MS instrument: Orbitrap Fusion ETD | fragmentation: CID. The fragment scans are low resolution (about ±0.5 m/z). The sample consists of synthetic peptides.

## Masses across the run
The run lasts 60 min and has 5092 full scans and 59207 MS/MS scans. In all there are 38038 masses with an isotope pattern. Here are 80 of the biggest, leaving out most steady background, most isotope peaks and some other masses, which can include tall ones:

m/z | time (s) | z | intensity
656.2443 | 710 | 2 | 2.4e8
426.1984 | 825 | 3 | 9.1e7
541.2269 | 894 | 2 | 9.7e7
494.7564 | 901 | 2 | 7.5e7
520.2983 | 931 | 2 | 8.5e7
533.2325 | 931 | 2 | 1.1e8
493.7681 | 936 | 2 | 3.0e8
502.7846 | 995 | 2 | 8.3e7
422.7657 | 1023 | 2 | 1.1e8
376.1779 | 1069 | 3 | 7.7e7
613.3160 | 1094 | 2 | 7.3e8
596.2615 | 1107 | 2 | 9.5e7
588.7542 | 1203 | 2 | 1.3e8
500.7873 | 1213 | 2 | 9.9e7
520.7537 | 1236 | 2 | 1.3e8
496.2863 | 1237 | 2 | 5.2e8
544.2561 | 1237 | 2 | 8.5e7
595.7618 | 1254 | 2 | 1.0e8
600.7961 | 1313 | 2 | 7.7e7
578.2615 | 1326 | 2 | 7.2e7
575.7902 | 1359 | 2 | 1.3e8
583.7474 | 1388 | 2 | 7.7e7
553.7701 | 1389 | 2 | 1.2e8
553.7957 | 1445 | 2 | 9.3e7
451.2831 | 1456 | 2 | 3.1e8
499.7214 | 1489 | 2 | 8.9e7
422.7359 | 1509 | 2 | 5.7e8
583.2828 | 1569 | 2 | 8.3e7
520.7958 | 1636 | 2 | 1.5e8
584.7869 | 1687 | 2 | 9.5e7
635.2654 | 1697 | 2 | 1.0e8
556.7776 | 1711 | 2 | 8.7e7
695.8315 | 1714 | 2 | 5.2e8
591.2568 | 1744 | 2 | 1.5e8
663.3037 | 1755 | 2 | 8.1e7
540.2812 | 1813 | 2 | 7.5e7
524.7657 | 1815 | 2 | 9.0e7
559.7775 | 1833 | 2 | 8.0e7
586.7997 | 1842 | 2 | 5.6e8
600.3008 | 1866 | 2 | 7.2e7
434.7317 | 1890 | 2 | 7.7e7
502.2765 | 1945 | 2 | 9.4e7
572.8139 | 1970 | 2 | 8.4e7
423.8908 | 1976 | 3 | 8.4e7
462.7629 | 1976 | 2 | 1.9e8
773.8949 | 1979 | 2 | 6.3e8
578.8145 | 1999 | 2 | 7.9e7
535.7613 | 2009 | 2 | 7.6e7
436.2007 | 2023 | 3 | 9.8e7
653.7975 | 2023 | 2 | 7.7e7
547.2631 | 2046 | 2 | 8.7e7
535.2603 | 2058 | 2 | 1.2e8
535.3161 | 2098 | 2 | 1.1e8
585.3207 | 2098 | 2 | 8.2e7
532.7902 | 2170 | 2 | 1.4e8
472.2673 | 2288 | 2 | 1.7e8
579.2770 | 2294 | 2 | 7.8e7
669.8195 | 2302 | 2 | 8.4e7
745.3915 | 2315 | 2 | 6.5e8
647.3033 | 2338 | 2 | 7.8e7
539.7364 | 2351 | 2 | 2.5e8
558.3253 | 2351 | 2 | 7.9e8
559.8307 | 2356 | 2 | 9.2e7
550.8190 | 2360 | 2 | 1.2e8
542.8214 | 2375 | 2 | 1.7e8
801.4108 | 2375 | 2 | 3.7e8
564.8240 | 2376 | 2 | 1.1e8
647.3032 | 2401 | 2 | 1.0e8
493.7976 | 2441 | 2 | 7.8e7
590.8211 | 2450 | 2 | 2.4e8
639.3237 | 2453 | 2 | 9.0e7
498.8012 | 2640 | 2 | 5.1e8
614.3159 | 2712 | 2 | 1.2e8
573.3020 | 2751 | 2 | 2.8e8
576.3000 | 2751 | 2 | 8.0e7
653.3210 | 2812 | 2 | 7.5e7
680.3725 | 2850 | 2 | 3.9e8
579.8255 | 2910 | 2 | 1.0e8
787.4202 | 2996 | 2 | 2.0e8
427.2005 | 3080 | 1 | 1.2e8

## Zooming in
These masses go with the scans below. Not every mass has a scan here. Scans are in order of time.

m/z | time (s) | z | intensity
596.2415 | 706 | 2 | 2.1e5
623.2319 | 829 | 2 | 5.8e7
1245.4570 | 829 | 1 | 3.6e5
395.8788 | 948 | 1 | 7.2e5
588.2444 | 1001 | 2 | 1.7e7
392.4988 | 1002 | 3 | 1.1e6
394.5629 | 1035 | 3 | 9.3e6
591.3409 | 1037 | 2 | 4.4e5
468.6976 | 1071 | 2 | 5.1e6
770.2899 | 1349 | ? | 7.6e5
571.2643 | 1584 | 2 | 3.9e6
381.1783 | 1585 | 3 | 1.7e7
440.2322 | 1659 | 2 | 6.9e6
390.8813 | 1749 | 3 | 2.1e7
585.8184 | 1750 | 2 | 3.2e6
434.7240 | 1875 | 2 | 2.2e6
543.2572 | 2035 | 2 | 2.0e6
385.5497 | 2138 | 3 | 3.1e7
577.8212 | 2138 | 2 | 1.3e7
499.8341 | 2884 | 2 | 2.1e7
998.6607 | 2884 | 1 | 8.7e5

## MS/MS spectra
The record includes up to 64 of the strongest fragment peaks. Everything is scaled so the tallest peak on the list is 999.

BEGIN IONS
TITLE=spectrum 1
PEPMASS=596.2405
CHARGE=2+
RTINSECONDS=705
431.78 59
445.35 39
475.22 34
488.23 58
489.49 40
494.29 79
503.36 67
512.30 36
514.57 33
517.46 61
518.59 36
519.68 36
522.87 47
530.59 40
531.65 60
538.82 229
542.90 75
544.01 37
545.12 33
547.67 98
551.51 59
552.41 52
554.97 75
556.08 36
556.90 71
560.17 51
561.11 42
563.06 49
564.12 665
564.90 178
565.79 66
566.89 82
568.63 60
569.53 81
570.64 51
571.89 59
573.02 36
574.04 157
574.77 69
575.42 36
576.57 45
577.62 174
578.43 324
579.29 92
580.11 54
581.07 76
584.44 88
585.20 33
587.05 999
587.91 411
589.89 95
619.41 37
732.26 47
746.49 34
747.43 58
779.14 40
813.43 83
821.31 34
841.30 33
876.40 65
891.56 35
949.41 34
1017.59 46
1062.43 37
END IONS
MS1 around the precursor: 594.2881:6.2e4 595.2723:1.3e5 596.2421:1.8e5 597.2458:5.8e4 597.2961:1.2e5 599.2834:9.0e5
Matched peaks: 587.05 -> parent-H2O^2 | 538.82 -> y9^2 | 876.40 -> y7 | 488.23 -> y4 | 747.43 -> y6 | 619.41 -> y5 | 841.30 -> b7
Peptide call: DAEEQMHGM(ox)K - highly likely

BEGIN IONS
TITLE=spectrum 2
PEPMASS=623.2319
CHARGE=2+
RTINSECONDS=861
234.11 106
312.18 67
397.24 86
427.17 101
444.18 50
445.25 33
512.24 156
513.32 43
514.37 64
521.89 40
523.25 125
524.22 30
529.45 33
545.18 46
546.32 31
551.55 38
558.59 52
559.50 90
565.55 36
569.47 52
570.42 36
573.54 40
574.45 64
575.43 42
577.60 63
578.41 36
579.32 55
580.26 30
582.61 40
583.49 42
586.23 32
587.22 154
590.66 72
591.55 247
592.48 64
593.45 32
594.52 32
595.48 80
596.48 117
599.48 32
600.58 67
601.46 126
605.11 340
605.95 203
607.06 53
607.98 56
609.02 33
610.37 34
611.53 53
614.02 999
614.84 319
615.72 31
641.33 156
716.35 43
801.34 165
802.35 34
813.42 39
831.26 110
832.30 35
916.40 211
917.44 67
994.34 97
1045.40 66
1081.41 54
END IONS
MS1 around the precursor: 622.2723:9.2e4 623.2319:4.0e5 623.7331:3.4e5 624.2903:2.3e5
Matched peaks: 614.02 -> parent-H2O^2 | 605.11 -> b5 | 916.40 -> y7 | 801.34 -> y6 | 512.24 -> y4 | 641.33 -> y5 | 587.22 -> b5-H2O | 523.25 -> y8^2 | 831.26 -> b7-H2O | 234.11 -> y2 | 427.17 -> b4-H2O | 994.34 -> b8-H2O | 397.24 -> y3 | 917.44 -> y7 iso1 | 312.18 -> b3-H2O | 1045.40 -> y8 | 1081.41 -> b9-H2O | 513.32 -> y4 iso1 | 832.30 -> b7-H2O iso1 | 802.35 -> y6 iso1
Peptide call: EAEDC(cam)EDYSK - almost certain

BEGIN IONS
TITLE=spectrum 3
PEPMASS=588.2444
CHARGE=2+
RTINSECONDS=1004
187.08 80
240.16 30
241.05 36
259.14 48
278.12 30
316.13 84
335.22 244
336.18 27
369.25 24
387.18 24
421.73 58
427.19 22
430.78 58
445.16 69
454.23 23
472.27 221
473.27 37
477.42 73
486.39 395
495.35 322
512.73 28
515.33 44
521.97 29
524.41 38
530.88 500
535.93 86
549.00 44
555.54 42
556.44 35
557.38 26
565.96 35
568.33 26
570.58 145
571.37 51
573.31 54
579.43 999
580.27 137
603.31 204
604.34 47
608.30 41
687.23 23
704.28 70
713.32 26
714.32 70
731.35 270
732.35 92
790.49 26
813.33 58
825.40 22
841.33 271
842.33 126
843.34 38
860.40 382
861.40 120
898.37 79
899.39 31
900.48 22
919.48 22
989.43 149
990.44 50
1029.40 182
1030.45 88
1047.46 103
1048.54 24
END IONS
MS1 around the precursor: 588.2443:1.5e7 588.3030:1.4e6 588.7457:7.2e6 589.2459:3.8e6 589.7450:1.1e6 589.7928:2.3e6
Compared with scan 1, the neutral mass is about 15.99 Da lighter. The peaks in common include that scan's b7. Shifted by that mass, divided by the ion's charge: that scan's y4 to 472.27, y5 to 603.31, y6 to 731.35, y7 to 860.40, y9^2 to 530.88.
Matched peaks: 579.43 -> parent-H2O^2 | 530.88 -> y9^2 | 486.39 -> y8-H2O^2 | 860.40 -> y7 | 495.35 -> y8^2 | 841.33 -> b7 | 731.35 -> y6 | 335.22 -> y3 | 472.27 -> y4 | 603.31 -> y5 | 1029.40 -> b9 | 989.43 -> y8 | 842.33 -> b7 iso1 | 861.40 -> y7 iso1 | 732.35 -> y6 iso1 | 1030.45 -> b9 iso1 | 316.13 -> b3 | 187.08 -> b2 | 898.37 -> b8 | 714.32 -> y6-NH3 | 704.28 -> b6 | 445.16 -> b4 | 813.33 -> a7 | 430.78 -> y7^2 | 573.31 -> b5 | 990.44 -> y8 iso1 | 604.34 -> y5 iso1 | 473.27 -> y4 iso1 | 899.39 -> b8 iso1 | 278.12 -> y2 | 713.32 -> y6-H2O | 687.23 -> b6-NH3 | 454.23 -> y4-H2O | 427.19 -> b4-H2O
Peptide call: DAEEQMHGMK - almost certain

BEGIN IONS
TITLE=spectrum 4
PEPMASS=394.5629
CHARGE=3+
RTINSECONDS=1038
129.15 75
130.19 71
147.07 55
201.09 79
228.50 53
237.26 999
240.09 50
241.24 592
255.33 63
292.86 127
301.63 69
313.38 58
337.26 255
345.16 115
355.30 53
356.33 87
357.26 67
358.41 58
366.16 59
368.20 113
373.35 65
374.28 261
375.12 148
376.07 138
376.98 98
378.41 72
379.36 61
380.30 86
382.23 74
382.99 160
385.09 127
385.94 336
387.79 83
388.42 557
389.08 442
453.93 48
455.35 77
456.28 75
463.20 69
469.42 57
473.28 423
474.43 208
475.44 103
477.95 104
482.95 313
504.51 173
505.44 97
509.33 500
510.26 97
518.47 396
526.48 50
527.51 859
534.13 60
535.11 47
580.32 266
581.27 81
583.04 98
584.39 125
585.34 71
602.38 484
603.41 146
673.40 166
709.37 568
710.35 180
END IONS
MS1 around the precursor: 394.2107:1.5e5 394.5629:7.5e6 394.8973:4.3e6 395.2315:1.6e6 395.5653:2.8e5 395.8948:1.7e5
Matched peaks: 237.26 -> y4^2 | 709.37 -> b6 | 509.33 -> b4 | 602.38 -> y5 | 473.28 -> y4 | 518.47 -> b9^2 | 482.95 -> b8^2 | 580.32 -> b5 | 374.28 -> y3 | 337.26 -> y6^2 | 710.35 -> b6 iso1 | 673.40 -> y6 | 603.41 -> y5 iso1 | 292.86 -> y5-H2O^2 | 584.39 -> y5-H2O | 368.20 -> a3 | 510.26 -> b4 iso1 | 581.27 -> b5 iso1 | 201.09 -> y2-NH3 | 455.35 -> y4-H2O | 129.15 -> y1-H2O | 301.63 -> y5^2 | 147.07 -> y1 | 355.30 -> b6^2 | 240.09 -> b2
Peptide call: (pyro)-QQRIAEVRAK - almost certain

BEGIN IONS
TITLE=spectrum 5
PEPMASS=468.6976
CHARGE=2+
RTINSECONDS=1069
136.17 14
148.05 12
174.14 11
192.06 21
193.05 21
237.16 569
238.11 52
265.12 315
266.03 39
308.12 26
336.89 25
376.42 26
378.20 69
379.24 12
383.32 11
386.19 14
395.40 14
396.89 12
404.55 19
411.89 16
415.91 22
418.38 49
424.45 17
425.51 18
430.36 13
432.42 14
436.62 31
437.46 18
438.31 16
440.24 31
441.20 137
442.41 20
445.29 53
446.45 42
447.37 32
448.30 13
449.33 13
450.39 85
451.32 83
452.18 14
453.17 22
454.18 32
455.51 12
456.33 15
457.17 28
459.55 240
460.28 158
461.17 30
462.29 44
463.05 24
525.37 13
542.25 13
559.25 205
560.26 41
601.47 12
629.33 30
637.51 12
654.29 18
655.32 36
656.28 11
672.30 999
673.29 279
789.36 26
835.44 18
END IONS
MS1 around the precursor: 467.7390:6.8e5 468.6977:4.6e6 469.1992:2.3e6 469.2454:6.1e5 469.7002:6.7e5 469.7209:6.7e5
Matched peaks: 672.30 -> y5 | 237.16 -> a2 | 265.12 -> b2 | 673.29 -> y5 iso1 | 459.55 -> parent-H2O^2 | 559.25 -> y4 | 378.20 -> b3 | 445.29 -> y3 | 418.38 -> y6^2 | 560.26 -> y4 iso1 | 655.32 -> y5-NH3 | 629.33 -> b5 | 308.12 -> y2 | 789.36 -> b6 | 379.24 -> b3 iso1 | 656.28 -> y5-NH3 iso1
Peptide call: TYLNHC(cam)E - almost certain

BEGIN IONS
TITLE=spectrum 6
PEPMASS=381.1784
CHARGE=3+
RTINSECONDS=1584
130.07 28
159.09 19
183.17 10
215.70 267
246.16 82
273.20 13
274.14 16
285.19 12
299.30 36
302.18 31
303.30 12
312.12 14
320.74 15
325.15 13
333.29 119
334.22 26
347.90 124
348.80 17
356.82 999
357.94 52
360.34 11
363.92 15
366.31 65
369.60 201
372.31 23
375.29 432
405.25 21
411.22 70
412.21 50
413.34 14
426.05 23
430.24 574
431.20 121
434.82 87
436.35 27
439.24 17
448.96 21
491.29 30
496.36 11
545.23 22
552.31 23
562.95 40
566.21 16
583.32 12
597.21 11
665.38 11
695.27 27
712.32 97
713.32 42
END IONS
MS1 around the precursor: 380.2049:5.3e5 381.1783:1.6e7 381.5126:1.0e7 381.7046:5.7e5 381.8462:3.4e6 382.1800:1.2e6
Matched peaks: 356.82 -> b5^2 | 430.24 -> y4 | 375.29 -> parent-H2O^3 | 215.70 -> y4^2 | 347.90 -> b5-H2O^2 | 431.20 -> y4 iso1 | 333.29 -> y3 | 712.32 -> b5 | 434.82 -> y7^2 | 246.16 -> y2 | 411.22 -> b3 | 366.31 -> y6^2 | 299.30 -> b4^2 | 491.29 -> y8^2 | 545.23 -> y5 | 448.96 -> b7^2 | 405.25 -> b6^2
Peptide call: C(cam)LHWDPSAR - almost certain

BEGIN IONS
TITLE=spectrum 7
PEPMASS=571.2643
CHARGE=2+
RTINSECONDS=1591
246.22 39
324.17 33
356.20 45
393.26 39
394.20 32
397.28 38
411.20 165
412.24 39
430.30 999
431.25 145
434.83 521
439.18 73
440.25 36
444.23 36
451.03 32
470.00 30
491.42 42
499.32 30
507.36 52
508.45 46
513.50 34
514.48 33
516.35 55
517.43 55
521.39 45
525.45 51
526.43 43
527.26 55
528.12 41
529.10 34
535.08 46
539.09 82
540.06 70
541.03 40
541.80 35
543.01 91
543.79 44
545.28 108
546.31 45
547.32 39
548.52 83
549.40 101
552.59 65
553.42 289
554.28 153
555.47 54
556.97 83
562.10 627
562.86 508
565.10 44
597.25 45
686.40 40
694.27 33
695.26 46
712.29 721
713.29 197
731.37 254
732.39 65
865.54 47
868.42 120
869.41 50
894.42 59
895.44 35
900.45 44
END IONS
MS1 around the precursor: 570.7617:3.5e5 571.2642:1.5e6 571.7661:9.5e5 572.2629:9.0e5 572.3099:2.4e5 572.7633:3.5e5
Same neutral mass as scan 6, at another charge and at about the same time. The peaks in common include that scan's b3, b5, y4, y5 and y7^2.
Matched peaks: 430.30 -> y4 | 712.29 -> b5 | 562.10 -> parent-H2O^2 | 434.83 -> y7^2 | 731.37 -> y6 | 713.29 -> b5 iso1 | 411.20 -> b3 | 431.25 -> y4 iso1 | 868.42 -> y7 | 545.28 -> y5 | 732.39 -> y6 iso1 | 527.26 -> y5-H2O | 869.41 -> y7 iso1 | 546.31 -> y5 iso1 | 597.25 -> b4 | 393.26 -> b3-H2O | 694.27 -> b5-H2O
Peptide call: C(cam)LHWDPSAR - almost certain

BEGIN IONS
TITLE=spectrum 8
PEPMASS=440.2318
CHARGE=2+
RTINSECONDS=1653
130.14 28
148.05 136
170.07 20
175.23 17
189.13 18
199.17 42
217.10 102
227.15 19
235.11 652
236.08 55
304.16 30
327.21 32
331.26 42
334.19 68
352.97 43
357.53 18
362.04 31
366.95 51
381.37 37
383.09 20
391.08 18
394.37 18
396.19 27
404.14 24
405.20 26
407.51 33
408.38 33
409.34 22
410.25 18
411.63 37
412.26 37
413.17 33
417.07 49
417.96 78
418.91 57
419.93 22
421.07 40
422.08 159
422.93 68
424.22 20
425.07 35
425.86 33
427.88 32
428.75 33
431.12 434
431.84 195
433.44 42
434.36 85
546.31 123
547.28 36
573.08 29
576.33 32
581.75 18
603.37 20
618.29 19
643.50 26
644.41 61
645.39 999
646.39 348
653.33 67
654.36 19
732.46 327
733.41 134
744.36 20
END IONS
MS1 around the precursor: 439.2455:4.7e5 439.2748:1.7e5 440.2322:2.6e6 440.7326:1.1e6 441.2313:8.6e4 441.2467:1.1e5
Matched peaks: 645.39 -> b5 | 235.11 -> y2 | 431.12 -> parent-H2O^2 | 646.39 -> b5 iso1 | 732.46 -> y6 | 148.05 -> y1 | 733.41 -> y6 iso1 | 546.31 -> b4 | 217.10 -> y2-H2O | 334.19 -> y3 | 547.28 -> b4 iso1 | 576.33 -> y5 | 304.16 -> b2 | 130.14 -> y1-H2O | 405.20 -> a3
Peptide call: FRELVSE - highly likely

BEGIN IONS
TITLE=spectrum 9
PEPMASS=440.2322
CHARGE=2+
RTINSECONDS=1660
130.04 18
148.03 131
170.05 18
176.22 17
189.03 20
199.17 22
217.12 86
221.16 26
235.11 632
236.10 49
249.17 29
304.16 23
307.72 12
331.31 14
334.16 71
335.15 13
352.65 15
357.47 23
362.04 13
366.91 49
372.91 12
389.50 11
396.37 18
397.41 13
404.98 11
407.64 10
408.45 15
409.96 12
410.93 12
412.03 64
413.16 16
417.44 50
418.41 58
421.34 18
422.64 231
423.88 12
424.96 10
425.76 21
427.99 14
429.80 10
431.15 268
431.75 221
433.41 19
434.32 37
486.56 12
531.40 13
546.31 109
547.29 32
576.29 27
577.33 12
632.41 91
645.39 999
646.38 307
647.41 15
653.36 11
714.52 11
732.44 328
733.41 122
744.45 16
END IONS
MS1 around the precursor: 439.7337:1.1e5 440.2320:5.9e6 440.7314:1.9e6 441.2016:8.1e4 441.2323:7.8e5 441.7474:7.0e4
The same precursor as scan 8 and at about the same time. The peaks in common include scan 8's b2, b4, b5, y1, y2, y3, y5 and y6.
Matched peaks: 645.39 -> b5 | 235.11 -> y2 | 732.44 -> y6 | 646.38 -> b5 iso1 | 431.15 -> parent-H2O^2 | 148.03 -> y1 | 733.41 -> y6 iso1 | 546.31 -> b4 | 217.12 -> y2-H2O | 334.16 -> y3 | 547.29 -> b4 iso1 | 576.29 -> y5 | 304.16 -> b2 | 577.33 -> y5 iso1
Peptide call: FRELVSE - highly likely

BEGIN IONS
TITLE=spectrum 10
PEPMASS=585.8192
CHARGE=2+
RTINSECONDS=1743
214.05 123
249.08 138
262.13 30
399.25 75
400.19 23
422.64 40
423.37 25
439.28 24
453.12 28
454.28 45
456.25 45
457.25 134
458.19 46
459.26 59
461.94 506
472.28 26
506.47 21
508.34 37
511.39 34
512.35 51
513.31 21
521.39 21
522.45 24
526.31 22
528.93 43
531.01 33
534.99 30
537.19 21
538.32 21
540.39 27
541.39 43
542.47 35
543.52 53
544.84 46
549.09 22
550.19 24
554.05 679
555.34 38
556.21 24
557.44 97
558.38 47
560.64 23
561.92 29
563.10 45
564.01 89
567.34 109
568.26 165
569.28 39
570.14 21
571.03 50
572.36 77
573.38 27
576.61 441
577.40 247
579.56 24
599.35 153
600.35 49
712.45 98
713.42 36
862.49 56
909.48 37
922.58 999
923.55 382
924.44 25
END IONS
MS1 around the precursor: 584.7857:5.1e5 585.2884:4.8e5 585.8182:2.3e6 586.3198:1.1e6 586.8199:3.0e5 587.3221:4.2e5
Matched peaks: 922.58 -> y8 | 461.94 -> y8^2 | 576.61 -> parent-H2O^2 | 923.55 -> y8 iso1 | 599.35 -> y5 | 249.08 -> b2 | 712.45 -> y6 | 572.36 -> b5 | 399.25 -> y3 | 459.26 -> b4 | 512.35 -> y4 | 600.35 -> y5 iso1 | 909.48 -> b8 | 713.42 -> y6 iso1 | 262.13 -> y2 | 573.38 -> b5 iso1 | 400.19 -> y3 iso1 | 513.31 -> y4 iso1
Peptide call: TM(ox)PLLSLHSR - almost certain

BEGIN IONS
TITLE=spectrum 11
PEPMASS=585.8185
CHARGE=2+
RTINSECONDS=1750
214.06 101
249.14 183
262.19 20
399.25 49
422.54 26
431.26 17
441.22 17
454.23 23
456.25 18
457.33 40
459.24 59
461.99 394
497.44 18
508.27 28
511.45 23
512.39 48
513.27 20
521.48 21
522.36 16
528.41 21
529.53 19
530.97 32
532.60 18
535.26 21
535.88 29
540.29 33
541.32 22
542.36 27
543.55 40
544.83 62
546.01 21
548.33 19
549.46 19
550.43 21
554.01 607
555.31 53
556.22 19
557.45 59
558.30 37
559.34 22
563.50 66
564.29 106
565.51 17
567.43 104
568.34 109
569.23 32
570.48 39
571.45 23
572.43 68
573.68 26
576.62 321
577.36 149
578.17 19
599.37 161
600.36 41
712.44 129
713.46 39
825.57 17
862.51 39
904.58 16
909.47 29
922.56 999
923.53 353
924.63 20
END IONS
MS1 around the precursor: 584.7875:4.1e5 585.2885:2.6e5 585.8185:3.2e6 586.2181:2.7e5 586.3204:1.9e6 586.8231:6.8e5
Same precursor as scan 10 and at about the same time. The peaks in common include scan 10's b8, y2, y3, y4, y5, y6, y8 and y8^2.
Matched peaks: 922.56 -> y8 | 461.99 -> y8^2 | 923.53 -> y8 iso1 | 576.62 -> parent-H2O^2 | 249.14 -> b2 | 599.37 -> y5 | 712.44 -> y6 | 572.43 -> b5 | 459.24 -> b4 | 399.25 -> y3 | 512.39 -> y4 | 600.36 -> y5 iso1 | 713.46 -> y6 iso1 | 909.47 -> b8 | 262.19 -> y2 | 513.27 -> y4 iso1 | 441.22 -> b4-H2O | 904.58 -> y8-H2O
Peptide call: TM(ox)PLLSLHSR - almost certain

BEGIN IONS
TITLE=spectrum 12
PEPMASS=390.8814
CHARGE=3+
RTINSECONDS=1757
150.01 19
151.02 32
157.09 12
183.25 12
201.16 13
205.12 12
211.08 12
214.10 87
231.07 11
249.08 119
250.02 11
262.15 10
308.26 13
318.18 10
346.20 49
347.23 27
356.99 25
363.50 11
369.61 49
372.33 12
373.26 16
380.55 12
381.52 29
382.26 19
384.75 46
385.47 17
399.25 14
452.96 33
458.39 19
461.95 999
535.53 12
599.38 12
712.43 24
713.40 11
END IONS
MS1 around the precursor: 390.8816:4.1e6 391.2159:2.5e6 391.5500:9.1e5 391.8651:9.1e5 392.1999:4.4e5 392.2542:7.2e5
The same neutral mass as scan 11, at another charge and at about the same time. Recurring here: scan 11's b2, y6 and y8^2.
Matched peaks: 461.95 -> y8^2 | 249.08 -> b2 | 346.20 -> b3 | 452.96 -> y8-H2O^2 | 356.99 -> y6^2 | 712.43 -> y6 | 713.40 -> y6 iso1
Peptide call: TM(ox)PLLSLHSR - almost certain

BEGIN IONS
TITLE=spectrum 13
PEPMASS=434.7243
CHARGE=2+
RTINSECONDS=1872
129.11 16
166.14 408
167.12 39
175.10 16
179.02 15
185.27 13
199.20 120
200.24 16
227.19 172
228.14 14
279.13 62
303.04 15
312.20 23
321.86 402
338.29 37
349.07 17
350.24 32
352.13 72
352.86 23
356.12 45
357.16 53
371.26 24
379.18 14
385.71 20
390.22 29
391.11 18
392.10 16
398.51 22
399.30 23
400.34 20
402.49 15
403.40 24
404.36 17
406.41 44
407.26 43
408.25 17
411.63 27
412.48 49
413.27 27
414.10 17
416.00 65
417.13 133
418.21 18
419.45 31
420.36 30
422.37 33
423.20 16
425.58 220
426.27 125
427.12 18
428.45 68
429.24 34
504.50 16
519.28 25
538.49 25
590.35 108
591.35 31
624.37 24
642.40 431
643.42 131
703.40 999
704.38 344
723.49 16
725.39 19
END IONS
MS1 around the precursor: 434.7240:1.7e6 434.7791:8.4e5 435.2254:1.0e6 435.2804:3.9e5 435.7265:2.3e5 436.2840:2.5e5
Matched peaks: 703.40 -> b7 | 166.14 -> y1 | 704.38 -> b7 iso1 | 425.58 -> parent-H2O^2 | 199.20 -> b2-NH3 | 590.35 -> b6 | 279.13 -> y2 | 350.24 -> y3 | 591.35 -> b6 iso1 | 390.22 -> b4 | 519.28 -> b5
Peptide call: KSSSEALF - highly likely

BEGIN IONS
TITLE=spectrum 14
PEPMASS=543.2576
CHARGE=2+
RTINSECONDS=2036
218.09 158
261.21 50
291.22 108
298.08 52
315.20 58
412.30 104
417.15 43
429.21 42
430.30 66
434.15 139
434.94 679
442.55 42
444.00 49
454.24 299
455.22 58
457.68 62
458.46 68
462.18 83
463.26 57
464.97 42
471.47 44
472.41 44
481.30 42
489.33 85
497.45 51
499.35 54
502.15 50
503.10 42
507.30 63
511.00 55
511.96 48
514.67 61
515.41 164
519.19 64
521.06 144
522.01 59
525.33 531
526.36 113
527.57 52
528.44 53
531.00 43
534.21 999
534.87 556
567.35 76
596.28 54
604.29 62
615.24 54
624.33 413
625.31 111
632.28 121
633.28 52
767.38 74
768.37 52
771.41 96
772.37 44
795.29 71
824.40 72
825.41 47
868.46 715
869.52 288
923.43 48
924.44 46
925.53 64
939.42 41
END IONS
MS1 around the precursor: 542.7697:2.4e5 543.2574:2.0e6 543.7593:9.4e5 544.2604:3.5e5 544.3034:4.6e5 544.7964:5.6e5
Matched peaks: 534.21 -> parent-H2O^2 | 868.46 -> y8 | 434.94 -> y8^2 | 624.33 -> y6 | 454.24 -> y4 | 869.52 -> y8 iso1 | 218.09 -> b2 | 434.15 -> a4 | 632.28 -> b6 | 625.31 -> y6 iso1 | 291.22 -> y3 | 771.41 -> y7 | 462.18 -> b4 | 567.35 -> y5 | 767.38 -> a7 | 824.40 -> a8 | 795.29 -> b7 | 519.19 -> b5 | 604.29 -> a6 | 315.20 -> b3 | 455.22 -> y4 iso1 | 615.24 -> b6-NH3 | 298.08 -> b3-NH3 | 633.28 -> b6 iso1 | 502.15 -> b5-NH3 | 772.37 -> y7 iso1 | 939.42 -> b9
Peptide call: CNPFGIYGSK - almost certain

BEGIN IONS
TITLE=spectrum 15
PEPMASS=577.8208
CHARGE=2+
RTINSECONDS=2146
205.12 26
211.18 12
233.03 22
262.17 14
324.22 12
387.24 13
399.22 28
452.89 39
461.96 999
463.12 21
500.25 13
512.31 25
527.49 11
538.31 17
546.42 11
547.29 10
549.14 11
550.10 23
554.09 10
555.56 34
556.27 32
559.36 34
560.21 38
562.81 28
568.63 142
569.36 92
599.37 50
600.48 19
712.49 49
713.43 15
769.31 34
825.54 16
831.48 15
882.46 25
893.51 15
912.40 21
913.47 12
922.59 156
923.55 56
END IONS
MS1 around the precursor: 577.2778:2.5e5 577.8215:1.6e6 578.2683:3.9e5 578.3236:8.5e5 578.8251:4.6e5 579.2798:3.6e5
Compared with scan 12, this peptide measures about 16.00 Da lighter. The peaks in common include scan 12's y6 and y8^2. Moved by the same mass: scan 12's b2 to 233.03.
Matched peaks: 461.96 -> y8^2 | 922.59 -> y8 | 568.63 -> parent-H2O^2 | 923.55 -> y8 iso1 | 599.37 -> y5 | 712.49 -> y6 | 452.89 -> y8-H2O^2 | 556.27 -> b5 | 399.22 -> y3 | 205.12 -> a2 | 512.31 -> y4 | 233.03 -> b2 | 600.48 -> y5 iso1 | 713.43 -> y6 iso1 | 893.51 -> b8 | 262.17 -> y2
Peptide call: TMPLLSLHSR - almost certain

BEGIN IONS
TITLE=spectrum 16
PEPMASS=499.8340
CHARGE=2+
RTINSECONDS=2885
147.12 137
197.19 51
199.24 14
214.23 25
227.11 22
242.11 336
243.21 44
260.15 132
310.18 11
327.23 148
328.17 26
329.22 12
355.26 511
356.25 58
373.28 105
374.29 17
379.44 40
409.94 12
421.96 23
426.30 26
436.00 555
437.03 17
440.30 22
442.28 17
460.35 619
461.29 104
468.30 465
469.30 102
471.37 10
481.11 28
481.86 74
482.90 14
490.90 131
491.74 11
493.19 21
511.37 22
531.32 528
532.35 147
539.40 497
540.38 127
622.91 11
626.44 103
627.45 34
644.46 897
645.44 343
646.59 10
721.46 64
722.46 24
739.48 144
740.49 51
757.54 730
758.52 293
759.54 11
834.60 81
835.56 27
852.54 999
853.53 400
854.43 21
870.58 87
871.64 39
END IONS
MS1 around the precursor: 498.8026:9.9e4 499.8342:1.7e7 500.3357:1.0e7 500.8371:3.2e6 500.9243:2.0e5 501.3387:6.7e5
Matched peaks: 852.54 -> b9 | 644.46 -> y6 | 757.54 -> y7 | 460.35 -> y4 | 436.00 -> y8^2 | 531.32 -> y5 | 355.26 -> b4 | 539.40 -> b6 | 468.30 -> b5 | 853.53 -> b9 iso1 | 645.44 -> y6 iso1 | 242.11 -> b3 | 758.52 -> y7 iso1 | 327.23 -> a4 | 532.35 -> y5 iso1 | 739.48 -> b8 | 147.12 -> y1 | 260.15 -> y2 | 490.90 -> parent-H2O^2 | 540.38 -> b6 iso1 | 373.28 -> y3 | 461.29 -> y4 iso1 | 626.44 -> b7 | 469.30 -> b5 iso1 | 870.58 -> y8 | 834.60 -> b9-H2O | 721.46 -> b8-H2O | 379.44 -> y7^2 | 871.64 -> y8 iso1 | 214.23 -> a3 | 440.30 -> a5 | 511.37 -> a6 | 374.29 -> y3 iso1
Peptide call: GAIIIASLIK - almost certain

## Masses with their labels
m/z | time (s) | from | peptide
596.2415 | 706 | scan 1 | DAEEQMHGM(ox)K
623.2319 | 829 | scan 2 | EAEDC(cam)EDYSK
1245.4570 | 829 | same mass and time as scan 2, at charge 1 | EAEDC(cam)EDYSK
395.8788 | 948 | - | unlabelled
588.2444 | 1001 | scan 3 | DAEEQMHGMK
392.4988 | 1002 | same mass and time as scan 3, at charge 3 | DAEEQMHGMK
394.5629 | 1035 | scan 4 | (pyro)-QQRIAEVRAK
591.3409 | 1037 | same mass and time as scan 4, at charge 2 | (pyro)-QQRIAEVRAK
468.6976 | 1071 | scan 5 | TYLNHC(cam)E
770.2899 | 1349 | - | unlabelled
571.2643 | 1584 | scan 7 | C(cam)LHWDPSAR
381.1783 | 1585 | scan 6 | C(cam)LHWDPSAR
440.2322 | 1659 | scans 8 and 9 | FRELVSE
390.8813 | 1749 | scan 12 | TM(ox)PLLSLHSR
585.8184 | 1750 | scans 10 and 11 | TM(ox)PLLSLHSR
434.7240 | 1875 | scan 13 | KSSSEALF
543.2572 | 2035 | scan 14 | CNPFGIYGSK
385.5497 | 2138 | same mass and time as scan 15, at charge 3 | TMPLLSLHSR
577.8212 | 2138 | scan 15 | TMPLLSLHSR
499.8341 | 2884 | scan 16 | GAIIIASLIK
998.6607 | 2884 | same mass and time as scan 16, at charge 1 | GAIIIASLIK